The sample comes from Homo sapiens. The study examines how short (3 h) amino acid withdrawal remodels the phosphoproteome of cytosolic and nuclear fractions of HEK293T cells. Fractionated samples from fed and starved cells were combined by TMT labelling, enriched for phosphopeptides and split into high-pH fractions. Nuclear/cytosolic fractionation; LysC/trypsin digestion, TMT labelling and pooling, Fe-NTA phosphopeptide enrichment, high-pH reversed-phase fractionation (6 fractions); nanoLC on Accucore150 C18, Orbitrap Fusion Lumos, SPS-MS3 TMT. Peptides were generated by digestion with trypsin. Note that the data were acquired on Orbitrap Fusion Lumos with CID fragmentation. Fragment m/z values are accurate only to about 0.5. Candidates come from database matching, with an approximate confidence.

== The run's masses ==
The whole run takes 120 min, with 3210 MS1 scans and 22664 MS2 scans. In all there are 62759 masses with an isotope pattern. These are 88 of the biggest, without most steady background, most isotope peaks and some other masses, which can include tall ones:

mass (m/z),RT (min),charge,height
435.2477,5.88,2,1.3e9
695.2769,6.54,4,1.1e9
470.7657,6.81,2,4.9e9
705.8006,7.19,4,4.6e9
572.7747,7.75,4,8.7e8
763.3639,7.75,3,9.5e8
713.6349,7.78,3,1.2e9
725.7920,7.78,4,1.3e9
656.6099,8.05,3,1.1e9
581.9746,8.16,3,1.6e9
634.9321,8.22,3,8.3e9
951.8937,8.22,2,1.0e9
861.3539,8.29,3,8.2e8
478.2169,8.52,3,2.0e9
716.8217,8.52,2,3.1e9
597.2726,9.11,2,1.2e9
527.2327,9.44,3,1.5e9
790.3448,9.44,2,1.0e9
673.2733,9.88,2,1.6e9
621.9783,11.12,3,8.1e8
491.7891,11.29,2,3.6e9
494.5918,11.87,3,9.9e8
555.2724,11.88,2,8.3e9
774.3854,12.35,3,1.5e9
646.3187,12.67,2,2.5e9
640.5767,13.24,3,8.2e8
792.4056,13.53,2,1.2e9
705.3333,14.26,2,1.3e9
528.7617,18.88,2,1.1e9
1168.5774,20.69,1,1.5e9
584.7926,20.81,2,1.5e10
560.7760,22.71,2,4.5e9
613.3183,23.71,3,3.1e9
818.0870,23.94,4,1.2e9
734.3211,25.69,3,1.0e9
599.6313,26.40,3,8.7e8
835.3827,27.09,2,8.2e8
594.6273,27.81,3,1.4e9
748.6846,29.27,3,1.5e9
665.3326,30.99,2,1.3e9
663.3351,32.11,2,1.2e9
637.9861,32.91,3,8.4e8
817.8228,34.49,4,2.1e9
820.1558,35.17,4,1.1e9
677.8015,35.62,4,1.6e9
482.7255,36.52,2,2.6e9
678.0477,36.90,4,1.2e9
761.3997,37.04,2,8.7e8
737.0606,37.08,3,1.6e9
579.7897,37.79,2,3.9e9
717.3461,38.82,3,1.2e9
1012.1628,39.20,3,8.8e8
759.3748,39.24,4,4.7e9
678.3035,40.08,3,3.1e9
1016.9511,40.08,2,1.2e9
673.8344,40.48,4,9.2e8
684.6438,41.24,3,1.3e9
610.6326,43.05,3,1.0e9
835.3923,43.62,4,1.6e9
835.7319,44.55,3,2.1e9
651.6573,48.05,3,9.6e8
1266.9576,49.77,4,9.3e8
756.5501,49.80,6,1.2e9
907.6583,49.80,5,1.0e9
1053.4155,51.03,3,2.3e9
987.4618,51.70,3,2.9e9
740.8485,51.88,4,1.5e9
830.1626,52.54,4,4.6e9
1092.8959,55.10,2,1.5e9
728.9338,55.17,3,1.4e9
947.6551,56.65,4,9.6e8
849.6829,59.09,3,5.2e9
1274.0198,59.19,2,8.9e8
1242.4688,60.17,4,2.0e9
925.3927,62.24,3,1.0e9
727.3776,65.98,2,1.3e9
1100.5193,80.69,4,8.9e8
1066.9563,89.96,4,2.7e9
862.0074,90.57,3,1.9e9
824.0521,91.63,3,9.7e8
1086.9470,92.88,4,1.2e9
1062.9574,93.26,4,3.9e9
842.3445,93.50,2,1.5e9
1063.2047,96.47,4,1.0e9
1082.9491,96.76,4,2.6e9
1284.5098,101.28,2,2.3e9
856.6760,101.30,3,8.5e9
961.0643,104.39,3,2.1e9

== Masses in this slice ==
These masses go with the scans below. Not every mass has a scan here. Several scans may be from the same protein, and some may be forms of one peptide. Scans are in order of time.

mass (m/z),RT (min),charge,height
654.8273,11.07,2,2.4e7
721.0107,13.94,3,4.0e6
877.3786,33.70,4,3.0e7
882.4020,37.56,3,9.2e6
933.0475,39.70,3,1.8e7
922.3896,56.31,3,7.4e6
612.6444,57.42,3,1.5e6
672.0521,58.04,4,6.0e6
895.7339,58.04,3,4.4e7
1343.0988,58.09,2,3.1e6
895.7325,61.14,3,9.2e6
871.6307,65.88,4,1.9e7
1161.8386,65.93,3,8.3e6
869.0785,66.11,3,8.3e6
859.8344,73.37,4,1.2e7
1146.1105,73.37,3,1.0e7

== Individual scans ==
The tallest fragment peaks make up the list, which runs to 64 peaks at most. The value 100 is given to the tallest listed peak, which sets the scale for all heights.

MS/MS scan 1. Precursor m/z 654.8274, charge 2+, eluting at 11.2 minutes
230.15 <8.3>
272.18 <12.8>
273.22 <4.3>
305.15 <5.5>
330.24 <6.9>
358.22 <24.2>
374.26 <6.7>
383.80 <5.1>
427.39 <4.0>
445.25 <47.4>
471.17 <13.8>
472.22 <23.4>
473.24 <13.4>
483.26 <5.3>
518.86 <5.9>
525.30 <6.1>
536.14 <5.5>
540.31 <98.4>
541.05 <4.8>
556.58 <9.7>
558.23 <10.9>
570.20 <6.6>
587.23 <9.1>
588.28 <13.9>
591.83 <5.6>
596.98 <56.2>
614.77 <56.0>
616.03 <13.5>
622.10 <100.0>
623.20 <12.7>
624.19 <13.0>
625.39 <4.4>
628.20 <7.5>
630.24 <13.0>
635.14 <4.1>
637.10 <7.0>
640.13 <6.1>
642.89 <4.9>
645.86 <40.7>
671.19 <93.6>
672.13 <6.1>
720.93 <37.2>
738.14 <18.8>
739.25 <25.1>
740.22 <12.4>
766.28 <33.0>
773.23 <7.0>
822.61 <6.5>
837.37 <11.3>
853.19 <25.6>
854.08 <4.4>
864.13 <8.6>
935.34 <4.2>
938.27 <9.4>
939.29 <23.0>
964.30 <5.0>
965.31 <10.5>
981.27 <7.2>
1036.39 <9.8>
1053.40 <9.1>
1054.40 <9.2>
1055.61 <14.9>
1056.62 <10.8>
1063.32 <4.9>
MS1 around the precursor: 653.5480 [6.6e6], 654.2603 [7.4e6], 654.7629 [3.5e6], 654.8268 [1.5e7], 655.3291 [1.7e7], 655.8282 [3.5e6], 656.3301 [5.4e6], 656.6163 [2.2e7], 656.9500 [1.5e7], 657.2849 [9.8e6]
Sequence: (tmt)-QLS(ph)PEAQAR - very high
Protein: PHD finger protein 14 (PHF14, O94880)
Assignments:
330.24 a1+
358.22 b1+
374.26 y3+
445.25 y4+
471.17 b2+
540.31 b3-H3PO4+
645.86 parent-H2O++
671.19 y6+
672.13 y6+ M+1
766.28 b5-H3PO4+
837.37 b6-H3PO4+
853.19 y8-H3PO4+
854.08 y8-H3PO4+ M+1
935.34 b6+
965.31 b7-H3PO4+
1036.39 b8-H3PO4+
1063.32 b7+

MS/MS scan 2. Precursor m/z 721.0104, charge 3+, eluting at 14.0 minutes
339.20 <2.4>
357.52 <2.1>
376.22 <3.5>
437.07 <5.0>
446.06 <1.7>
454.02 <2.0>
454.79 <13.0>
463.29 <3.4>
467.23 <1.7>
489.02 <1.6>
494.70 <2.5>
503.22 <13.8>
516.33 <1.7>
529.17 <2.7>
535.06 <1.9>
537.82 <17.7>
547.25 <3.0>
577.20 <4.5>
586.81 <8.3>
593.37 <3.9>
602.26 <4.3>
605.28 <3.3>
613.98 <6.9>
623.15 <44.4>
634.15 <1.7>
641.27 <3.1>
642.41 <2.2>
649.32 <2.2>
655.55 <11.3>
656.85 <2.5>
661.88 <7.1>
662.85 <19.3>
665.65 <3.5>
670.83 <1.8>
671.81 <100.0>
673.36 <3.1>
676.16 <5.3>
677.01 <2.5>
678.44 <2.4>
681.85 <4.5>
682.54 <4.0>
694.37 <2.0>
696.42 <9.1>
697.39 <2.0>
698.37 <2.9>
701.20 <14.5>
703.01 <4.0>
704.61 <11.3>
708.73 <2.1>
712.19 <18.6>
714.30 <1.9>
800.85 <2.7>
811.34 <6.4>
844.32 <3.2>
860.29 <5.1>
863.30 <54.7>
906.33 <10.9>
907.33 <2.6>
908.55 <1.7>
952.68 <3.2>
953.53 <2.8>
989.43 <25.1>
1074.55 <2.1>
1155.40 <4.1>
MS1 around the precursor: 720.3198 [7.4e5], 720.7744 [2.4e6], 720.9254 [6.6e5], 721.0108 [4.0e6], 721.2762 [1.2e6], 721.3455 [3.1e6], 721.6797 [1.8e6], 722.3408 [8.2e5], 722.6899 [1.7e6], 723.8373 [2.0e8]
Sequence: (tmt)-ESTPSEEPS(ph)PPHNSK(tmt) - very high
Protein: Rho GTPase-activating protein 21 (ARHGAP21, Q5T5U3)
Assignments:
376.22 y1+
454.79 y6++
463.29 y2+
537.82 y8-H3PO4++
547.25 b3+
577.20 y3+
586.81 y8++
602.26 y9-H3PO4++
696.42 y4-H2O+
697.39 y4-H2O+ M+1
800.85 b13-H3PO4++
811.34 y5+
844.32 b14-H3PO4++
860.29 b6+
989.43 b7+
1074.55 y8-H3PO4+

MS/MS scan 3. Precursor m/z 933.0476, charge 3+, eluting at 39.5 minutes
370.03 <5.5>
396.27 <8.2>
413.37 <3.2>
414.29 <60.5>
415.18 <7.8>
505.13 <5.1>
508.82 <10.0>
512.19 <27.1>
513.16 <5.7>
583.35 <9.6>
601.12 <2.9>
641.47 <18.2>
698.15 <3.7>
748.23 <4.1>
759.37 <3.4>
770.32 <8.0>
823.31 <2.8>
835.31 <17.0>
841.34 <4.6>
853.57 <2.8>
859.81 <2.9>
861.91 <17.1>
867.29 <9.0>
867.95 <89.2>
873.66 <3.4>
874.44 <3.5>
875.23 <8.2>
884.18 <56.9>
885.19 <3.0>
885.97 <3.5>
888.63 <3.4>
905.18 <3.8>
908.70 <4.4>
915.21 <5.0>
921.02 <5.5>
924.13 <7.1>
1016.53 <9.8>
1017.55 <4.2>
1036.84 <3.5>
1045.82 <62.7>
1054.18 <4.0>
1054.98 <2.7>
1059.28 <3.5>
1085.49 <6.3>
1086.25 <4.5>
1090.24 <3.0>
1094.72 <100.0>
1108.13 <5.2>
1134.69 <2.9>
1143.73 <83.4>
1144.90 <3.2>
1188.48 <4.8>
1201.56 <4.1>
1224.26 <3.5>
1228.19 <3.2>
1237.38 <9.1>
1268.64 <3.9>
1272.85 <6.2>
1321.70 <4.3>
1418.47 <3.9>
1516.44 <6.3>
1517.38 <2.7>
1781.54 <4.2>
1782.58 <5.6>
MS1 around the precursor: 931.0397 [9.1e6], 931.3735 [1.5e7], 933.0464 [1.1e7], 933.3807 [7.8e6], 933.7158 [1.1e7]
Sequence: (tmt)-T(ph)TPPPGRPPAPS(ph)S(ph)EEEDGEAVAH - low / (tmt)-TT(ph)PPPGRPPAPS(ph)S(ph)EEEDGEAVAH - low
The peaks do not settle the modification site.
Protein: Protein LRATD2 (LRATD2, Q96KN1)
Assignments, assuming the first:
414.29 b2-H3PO4+ or y8++
512.19 b2+
513.16 b2+ M+1
583.35 y6+
1016.53 b7+
1017.55 b7+ M+1
1059.28 b17-H3PO4++
1085.49 y10+
1094.72 y21-H3PO4++ or y20++
1108.13 b17++
1143.73 y21++
1237.38 b21-H3PO4++
1272.85 b22-H3PO4++
1418.47 y13-H3PO4+
1516.44 y13+
1517.38 y13+ M+1
1781.54 y16+
1782.58 y16+ M+1

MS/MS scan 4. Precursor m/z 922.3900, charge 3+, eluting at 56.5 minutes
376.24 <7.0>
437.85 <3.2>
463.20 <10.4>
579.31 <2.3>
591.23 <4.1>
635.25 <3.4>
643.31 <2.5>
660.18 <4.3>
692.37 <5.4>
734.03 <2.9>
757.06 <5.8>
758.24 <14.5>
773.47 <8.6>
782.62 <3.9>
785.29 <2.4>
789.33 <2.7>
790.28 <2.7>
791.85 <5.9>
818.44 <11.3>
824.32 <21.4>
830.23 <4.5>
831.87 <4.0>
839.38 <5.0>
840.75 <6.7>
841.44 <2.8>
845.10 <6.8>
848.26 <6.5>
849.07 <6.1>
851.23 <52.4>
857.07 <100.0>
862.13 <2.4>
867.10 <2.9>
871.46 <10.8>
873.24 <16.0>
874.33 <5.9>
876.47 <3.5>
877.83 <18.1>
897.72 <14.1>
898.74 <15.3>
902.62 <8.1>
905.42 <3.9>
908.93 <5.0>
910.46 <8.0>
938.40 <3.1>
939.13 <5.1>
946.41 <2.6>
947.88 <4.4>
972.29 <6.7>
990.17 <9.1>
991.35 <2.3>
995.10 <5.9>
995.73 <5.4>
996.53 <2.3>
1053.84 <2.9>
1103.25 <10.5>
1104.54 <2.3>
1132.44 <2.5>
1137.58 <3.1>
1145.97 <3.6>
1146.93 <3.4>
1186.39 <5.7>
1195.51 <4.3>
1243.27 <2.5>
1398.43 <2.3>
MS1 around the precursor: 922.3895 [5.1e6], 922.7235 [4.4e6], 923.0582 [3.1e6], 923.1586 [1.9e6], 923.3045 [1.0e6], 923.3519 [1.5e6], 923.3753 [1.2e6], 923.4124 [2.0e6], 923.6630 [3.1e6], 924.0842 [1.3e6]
Sequence: (tmt)-NSADDEELT(ph)NDS(ph)LTLS(ph)QSK(tmt) - high
Protein: PHD finger protein 14 (PHF14, O94880)
Assignments:
376.24 y1+
437.85 y6-H3PO4++
463.20 y2+
591.23 y3+
635.25 y9-H3PO4++
660.18 y4-H3PO4+
692.37 y10-H3PO4++
758.24 y4+
773.47 y5-H3PO4+
791.85 b12-H3PO4++
839.38 y12-H3PO4++
840.75 b12++
848.26 b13-H3PO4++
871.46 y5+
897.72 b13++
898.74 b14-H3PO4++
947.88 b14++
990.17 b7+
991.35 b7+ M+1
1103.25 b8+ or b17-H3PO4++
1132.44 y16++
1195.51 b18++
1398.43 b10+

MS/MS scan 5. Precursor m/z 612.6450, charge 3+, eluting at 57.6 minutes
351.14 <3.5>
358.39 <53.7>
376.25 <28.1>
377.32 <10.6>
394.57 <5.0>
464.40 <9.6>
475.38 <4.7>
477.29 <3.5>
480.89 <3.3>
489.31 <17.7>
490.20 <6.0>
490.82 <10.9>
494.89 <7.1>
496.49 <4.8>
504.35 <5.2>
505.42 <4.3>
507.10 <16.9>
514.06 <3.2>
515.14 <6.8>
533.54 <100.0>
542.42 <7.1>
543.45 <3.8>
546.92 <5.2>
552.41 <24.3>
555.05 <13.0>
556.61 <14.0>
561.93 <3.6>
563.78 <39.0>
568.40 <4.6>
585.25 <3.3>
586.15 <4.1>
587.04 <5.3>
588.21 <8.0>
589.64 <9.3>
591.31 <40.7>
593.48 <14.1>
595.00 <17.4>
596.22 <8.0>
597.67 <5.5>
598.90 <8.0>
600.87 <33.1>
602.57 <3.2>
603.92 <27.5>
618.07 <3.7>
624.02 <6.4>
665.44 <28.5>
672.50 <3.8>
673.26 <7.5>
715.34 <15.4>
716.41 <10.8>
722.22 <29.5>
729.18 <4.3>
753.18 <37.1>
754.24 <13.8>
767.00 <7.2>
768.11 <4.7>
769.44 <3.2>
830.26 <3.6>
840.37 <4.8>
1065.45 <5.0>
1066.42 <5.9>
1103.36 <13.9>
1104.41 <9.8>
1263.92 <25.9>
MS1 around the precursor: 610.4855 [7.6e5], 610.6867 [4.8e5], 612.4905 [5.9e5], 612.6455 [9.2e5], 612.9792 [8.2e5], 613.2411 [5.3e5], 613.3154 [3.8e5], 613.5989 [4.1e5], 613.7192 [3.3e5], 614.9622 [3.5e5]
Sequence: (tmt)-QMDS(ph)RRYDVK(tmt) - low
Protein: SWI/SNF-related matrix-associated actin-dependent regulator of chromatin subfamily A-like protein 1 (SMARCAL1, Q9NZC9), if the peptide is right
Assignments:
358.39 b1+ or y1-H2O+
376.25 y1+
464.40 b5++
475.38 y2+
489.31 b2+
490.20 b2+ M+1
533.54 y6++
542.42 b6++
624.02 b7++
665.44 y8-H2O++
673.26 b4-H3PO4+
722.22 b9-H2O++ or b9-NH3++
753.18 y4+ or b4-H2O+

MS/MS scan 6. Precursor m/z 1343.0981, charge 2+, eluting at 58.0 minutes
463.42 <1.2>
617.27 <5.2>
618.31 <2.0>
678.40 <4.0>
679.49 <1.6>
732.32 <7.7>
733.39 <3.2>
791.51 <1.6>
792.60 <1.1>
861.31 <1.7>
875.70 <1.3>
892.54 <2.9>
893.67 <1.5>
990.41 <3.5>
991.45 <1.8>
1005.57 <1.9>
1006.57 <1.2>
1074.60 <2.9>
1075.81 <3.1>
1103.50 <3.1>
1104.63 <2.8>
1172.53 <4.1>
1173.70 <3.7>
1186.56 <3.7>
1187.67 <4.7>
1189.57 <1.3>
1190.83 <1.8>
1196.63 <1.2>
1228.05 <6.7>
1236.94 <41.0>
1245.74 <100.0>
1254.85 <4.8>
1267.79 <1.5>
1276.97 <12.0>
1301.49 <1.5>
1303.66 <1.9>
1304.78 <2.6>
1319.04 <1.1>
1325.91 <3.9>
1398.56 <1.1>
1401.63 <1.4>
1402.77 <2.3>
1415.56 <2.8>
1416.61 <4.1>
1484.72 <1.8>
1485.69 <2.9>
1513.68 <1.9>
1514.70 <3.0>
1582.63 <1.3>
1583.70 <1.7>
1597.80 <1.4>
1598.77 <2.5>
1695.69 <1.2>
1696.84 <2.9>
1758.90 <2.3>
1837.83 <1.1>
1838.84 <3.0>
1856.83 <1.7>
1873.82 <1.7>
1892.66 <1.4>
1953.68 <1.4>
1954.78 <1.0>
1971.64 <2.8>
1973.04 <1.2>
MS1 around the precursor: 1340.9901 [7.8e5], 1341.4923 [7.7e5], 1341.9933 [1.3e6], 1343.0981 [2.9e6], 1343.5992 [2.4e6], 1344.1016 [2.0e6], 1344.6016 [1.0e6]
Against scan 4, the neutral mass is about 79.97 Da lighter. Recurring here: that scan's b7+ and b10+. Moved by the same mass: that scan's y4+ to 678.40, y5+ to 791.51.
Sequence: (tmt)-NSADDEELT(ph)NDS(ph)LTLSQSK(tmt) - high
Protein: PHD finger protein 14 (PHF14, O94880)
Assignments:
617.27 b4+
618.31 b4+ M+1
678.40 y4+
679.49 y4+ M+1
732.32 b5+
733.39 b5+ M+1
791.51 y5+
892.54 y6+
893.67 y6+ M+1
990.41 b7+
991.45 b7+ M+1
1005.57 y7+
1006.57 y7+ M+1
1074.60 y8-H3PO4+
1103.50 b8+
1172.53 y8+
1173.70 y8+ M+1
1186.56 b9-H3PO4+
1189.57 y9-H3PO4+
1303.66 y10-H3PO4+
1398.56 b10+
1415.56 b11-H3PO4+
1484.72 y11-H3PO4+
1582.63 b12-H3PO4+
1597.80 y12-H3PO4+
1695.69 b13-H3PO4+

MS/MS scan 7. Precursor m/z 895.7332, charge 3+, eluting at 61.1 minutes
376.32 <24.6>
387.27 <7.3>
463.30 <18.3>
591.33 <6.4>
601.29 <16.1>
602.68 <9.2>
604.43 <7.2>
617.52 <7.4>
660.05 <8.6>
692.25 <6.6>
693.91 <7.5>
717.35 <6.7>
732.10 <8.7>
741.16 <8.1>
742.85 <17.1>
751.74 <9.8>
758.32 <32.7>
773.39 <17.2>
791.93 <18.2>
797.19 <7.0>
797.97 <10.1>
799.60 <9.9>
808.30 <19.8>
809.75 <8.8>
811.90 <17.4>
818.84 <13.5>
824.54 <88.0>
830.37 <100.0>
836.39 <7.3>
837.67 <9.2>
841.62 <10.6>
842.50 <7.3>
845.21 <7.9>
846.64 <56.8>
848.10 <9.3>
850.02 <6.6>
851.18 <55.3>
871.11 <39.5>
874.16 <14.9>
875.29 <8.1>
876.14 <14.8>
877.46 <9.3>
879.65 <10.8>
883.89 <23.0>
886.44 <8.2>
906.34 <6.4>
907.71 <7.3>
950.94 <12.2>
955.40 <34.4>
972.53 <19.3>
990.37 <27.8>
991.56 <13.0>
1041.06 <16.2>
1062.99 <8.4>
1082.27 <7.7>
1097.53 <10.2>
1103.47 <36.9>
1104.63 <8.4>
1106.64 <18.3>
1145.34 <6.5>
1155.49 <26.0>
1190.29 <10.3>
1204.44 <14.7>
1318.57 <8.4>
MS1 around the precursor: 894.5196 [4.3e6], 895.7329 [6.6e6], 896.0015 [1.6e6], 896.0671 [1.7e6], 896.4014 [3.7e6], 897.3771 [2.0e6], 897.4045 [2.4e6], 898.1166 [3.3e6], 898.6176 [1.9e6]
Compared with scan 4, the neutral mass is about 79.97 Da lighter. The peaks in common include that scan's b7+, y1+, y2+, y3+ and y4+. Shifted by that mass, divided by the ion's charge: that scan's b10+ to 1318.57, b14++ to 907.71, b18++ to 1155.49.
Sequence: (tmt)-NSADDEELTNDS(ph)LTLS(ph)QSK(tmt) - very high
Protein: PHD finger protein 14 (PHF14, O94880)
Assignments:
376.32 y1+
387.27 y5-H3PO4++
463.30 y2+
591.33 y3+
602.68 b9++
660.05 b10++
692.25 y10-H3PO4++
717.35 b11++
742.85 y11-H3PO4++
751.74 b12-H3PO4++
758.32 y4+
773.39 y5-H3PO4+
791.93 y11++ or b12-H2O++
799.60 y12-H3PO4++
808.30 b13-H3PO4++
907.71 b14++
955.40 b15-H2O++ or y6-NH3+
972.53 y6+
990.37 b7+
991.56 b7+ M+1
1062.99 b17-H3PO4++
1103.47 b8+
1104.63 b8+ M+1
1106.64 b18-H3PO4++
1155.49 b18++
1204.44 b9+
1318.57 b10+

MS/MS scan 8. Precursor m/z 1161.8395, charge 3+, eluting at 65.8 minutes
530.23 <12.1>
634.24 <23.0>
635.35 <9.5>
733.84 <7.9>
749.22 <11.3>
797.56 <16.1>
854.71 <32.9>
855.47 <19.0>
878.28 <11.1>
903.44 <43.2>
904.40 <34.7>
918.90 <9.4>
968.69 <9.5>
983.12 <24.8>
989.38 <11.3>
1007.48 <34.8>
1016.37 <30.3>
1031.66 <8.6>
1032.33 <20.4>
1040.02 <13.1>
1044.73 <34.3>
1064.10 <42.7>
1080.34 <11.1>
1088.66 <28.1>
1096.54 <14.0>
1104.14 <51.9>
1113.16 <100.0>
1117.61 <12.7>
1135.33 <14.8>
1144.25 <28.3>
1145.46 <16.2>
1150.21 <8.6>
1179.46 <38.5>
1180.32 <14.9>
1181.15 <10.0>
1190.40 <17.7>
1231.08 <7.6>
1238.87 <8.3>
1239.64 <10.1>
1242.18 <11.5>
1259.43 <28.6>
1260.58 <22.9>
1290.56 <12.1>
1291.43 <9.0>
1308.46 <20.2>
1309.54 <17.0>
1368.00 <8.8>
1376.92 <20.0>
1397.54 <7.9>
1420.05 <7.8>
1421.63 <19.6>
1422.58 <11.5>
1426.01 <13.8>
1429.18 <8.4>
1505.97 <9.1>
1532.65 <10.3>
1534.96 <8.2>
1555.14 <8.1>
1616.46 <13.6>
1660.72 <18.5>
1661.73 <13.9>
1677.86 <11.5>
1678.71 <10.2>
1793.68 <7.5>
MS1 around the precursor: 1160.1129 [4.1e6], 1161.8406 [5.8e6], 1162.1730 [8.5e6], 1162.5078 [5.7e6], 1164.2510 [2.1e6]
Sequence: (tmt)-GENPFEIQDHS(ph)QDQQIEGDEEDEEK(tmt) - very high
Protein: DBIRD complex subunit ZNF326 (ZNF326, Q5BKZ1)
Assignments:
530.23 b3+
634.24 y3+
635.35 y3+ M+1
733.84 b11-H3PO4++
749.22 y4+
797.56 b12-H3PO4++
854.71 b13-H3PO4++
878.28 y5+
903.44 b6+
918.90 b14-H3PO4++
983.12 b15-H3PO4++
989.38 y6-H2O+
1007.48 y6+
1016.37 b7+
1032.33 b15++
1044.73 y15++
1064.10 y16-H3PO4++
1088.66 b16++
1104.14 b17-H3PO4++
1113.16 y16++
1179.46 y8+
1180.32 y8+ M+1
1238.87 b19++
1242.18 y19-H3PO4++
1259.43 b9+
1260.58 b9+ M+1
1308.46 y9+
1309.54 y9+ M+1
1368.00 b21++
1420.05 y21-H2O++
1421.63 y10+
1422.58 y10+ M+1
1426.01 b22++
1429.18 y21++
1532.65 y11-NH3+
1534.96 y23++
1677.86 y12+
1678.71 y12+ M+1

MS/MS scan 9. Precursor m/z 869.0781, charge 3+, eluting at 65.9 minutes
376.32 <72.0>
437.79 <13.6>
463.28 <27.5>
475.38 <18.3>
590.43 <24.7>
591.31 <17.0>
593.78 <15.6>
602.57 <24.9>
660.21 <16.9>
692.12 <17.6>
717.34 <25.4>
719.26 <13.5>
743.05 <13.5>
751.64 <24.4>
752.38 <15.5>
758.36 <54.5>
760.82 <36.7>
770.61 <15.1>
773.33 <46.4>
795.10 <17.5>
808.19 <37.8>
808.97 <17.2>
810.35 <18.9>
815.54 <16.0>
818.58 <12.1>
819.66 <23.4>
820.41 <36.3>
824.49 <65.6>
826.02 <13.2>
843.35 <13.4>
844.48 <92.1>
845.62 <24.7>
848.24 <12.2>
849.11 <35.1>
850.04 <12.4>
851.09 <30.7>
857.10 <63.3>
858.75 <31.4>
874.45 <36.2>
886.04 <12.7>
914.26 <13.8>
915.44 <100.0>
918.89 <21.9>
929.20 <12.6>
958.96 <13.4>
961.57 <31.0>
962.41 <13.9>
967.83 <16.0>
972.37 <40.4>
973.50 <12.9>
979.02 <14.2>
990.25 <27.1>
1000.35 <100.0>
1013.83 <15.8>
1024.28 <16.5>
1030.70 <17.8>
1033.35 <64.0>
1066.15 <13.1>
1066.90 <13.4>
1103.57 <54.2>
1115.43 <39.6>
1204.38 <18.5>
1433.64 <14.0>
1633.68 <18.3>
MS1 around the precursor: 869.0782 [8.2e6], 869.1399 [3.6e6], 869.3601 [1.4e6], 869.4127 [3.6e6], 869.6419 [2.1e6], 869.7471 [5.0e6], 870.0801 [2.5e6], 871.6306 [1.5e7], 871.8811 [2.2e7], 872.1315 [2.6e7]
Against scan 7, the neutral mass is about 79.97 Da lighter. Shared peaks include that scan's b8+, b9+, b9++, b11++, y1+, y2+, y4+ and y6+. Moved by the same mass, divided by the ion's charge: scan 7's b18++ to 1115.43.
Sequence: (tmt)-NSADDEELTNDSLTLS(ph)QSK(tmt) - high / (tmt)-NSADDEELTNDSLT(ph)LSQSK(tmt) - very low
The peaks do not settle the modification site.
Protein: PHD finger protein 14 (PHF14, O94880)
Assignments, assuming the first:
376.32 y1+
437.79 y6-H3PO4++
463.28 y2+
593.78 b9-H2O++
602.57 b9++
660.21 b10++ or y4-H3PO4+
717.34 b11++
743.05 y11-H2O++
758.36 y4+
760.82 b12++
773.33 y5-H3PO4+
808.19 y12++ or b13-H2O++
843.35 b6-H2O+
874.45 y6-H3PO4+
915.44 b15-H2O++
958.96 b16-H3PO4++
972.37 y6+
973.50 y6+ M+1
990.25 b7+
1066.90 b18-H3PO4++
1103.57 b8+
1115.43 b18++
1204.38 b9+
1433.64 b11+
1633.68 b13+

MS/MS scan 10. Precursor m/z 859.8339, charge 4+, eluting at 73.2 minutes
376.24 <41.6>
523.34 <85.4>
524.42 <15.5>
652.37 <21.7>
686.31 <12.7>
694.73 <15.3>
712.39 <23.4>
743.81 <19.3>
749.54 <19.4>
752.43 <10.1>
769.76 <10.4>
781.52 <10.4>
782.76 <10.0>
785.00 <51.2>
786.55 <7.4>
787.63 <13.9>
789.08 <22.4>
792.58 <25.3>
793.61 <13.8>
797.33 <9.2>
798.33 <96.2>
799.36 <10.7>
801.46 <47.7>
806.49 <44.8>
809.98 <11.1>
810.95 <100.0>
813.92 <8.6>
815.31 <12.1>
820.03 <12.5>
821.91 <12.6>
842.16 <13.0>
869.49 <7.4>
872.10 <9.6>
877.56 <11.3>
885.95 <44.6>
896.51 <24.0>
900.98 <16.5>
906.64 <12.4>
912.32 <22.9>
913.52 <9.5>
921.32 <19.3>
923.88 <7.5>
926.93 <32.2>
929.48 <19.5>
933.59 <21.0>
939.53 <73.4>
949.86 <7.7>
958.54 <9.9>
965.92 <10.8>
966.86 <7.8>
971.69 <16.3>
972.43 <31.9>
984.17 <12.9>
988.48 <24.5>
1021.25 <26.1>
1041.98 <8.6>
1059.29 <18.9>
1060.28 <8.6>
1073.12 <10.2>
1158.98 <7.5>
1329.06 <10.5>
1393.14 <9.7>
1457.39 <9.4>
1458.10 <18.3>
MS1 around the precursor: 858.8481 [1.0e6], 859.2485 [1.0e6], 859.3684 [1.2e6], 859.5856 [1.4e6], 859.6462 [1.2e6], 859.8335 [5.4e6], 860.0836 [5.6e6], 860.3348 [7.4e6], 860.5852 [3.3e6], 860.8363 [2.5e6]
Sequence: (tmt)-VDS(ph)EGDFS(ph)ENDDAAGDFRS(ph)GDEEFK(tmt) - high
Protein: A-kinase anchor protein 8 (AKAP8, O43823)
Assignments:
376.24 y1+
523.34 y2+
524.42 y2+ M+1
652.37 y3+
694.73 y16+++
712.39 y9++ or a4+
749.54 y11-H3PO4++
781.52 y4+
785.00 y12-H3PO4++
797.33 b5+
798.33 y11++
801.46 b12-H3PO4++
869.49 y13++
885.95 b13++
896.51 y5+
900.98 b15-H3PO4++
912.32 b6+
913.52 b6+ M+1
921.32 b14++
926.93 y14++
949.86 b15++
958.54 b16-H3PO4++
1059.29 b7+
1060.28 b7+ M+1
1158.98 b18++
1393.14 b22++
1457.39 b23++

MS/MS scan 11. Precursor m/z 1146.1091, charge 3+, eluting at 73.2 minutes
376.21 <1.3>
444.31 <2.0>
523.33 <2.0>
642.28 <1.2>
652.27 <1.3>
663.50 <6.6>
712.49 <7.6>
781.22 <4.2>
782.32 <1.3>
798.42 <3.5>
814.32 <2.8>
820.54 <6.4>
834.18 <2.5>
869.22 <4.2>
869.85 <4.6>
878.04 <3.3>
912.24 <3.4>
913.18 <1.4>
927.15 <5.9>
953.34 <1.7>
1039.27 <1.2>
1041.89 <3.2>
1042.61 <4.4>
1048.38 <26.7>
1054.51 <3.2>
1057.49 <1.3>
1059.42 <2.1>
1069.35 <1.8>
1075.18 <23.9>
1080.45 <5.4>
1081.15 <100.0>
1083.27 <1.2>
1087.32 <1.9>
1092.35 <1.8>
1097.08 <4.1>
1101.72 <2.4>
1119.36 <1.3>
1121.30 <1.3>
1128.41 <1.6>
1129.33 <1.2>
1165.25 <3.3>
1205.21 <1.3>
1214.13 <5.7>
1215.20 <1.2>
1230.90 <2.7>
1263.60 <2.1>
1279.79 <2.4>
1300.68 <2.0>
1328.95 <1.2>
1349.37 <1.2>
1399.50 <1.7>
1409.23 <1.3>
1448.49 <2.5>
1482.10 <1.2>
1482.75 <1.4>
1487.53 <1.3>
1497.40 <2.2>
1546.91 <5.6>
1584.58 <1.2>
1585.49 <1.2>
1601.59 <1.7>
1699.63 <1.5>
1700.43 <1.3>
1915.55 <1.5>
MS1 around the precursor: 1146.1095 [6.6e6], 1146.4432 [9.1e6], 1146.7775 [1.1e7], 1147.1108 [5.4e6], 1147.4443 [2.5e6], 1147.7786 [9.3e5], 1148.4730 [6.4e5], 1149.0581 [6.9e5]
Same neutral mass as scan 10, in a different charge state and at about the same time. Shared peaks include that scan's b7+, y2+, y11++, y13++ and y14++.
Sequence: (tmt)-VDS(ph)EGDFS(ph)ENDDAAGDFRS(ph)GDEEFK(tmt) - high
Protein: A-kinase anchor protein 8 (AKAP8, O43823)
Assignments:
523.33 y2+
663.50 y9-H3PO4++
798.42 y11++
814.32 b6-H3PO4+
820.54 y13-H3PO4++
834.18 y12++
869.85 y13++
878.04 y14-H3PO4++
927.15 y14++
1041.89 y16++
1059.42 b7+
1081.15 b17++
1097.08 y17-H2O++
1214.13 y19-H3PO4++
1279.79 b21-H3PO4++
1497.40 y23++
1601.59 b12-H3PO4+

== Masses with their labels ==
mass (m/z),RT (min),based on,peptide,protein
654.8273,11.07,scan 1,(tmt)-QLS(ph)PEAQAR,PHF14
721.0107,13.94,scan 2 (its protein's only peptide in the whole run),(tmt)-ESTPSEEPS(ph)PPHNSK(tmt),ARHGAP21 (rests on one peptide)
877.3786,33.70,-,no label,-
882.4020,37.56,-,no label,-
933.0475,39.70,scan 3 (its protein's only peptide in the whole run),(tmt)-T(ph)TPPPGRPPAPS(ph)S(ph)EEEDGEAVAH (site uncertain),LRATD2 (rests on one peptide)
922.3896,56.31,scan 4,(tmt)-NSADDEELT(ph)NDS(ph)LTLS(ph)QSK(tmt),PHF14
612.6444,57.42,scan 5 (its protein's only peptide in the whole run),(tmt)-QMDS(ph)RRYDVK(tmt) (uncertain),"SMARCAL1, if the peptide is right (rests on one peptide)"
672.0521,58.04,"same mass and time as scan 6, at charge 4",(tmt)-NSADDEELT(ph)NDS(ph)LTLSQSK(tmt),PHF14
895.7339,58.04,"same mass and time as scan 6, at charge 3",(tmt)-NSADDEELT(ph)NDS(ph)LTLSQSK(tmt),PHF14
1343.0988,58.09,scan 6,(tmt)-NSADDEELT(ph)NDS(ph)LTLSQSK(tmt),PHF14
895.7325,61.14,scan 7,(tmt)-NSADDEELTNDS(ph)LTLS(ph)QSK(tmt),PHF14
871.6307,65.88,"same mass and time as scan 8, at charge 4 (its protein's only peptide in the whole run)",(tmt)-GENPFEIQDHS(ph)QDQQIEGDEEDEEK(tmt),ZNF326 (rests on one peptide)
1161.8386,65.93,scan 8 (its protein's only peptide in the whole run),(tmt)-GENPFEIQDHS(ph)QDQQIEGDEEDEEK(tmt),ZNF326 (rests on one peptide)
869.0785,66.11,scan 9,(tmt)-NSADDEELTNDSLTLS(ph)QSK(tmt) (site uncertain),PHF14
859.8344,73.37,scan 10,(tmt)-VDS(ph)EGDFS(ph)ENDDAAGDFRS(ph)GDEEFK(tmt),AKAP8
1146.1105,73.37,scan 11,(tmt)-VDS(ph)EGDFS(ph)ENDDAAGDFRS(ph)GDEEFK(tmt),AKAP8

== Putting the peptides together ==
- Scans 1, 4, 6, 7 and 9: 2 peptides of PHD finger protein 14 (PHF14, O94880). These scans cover residues 279-297 and 528-536 of its 948 residues.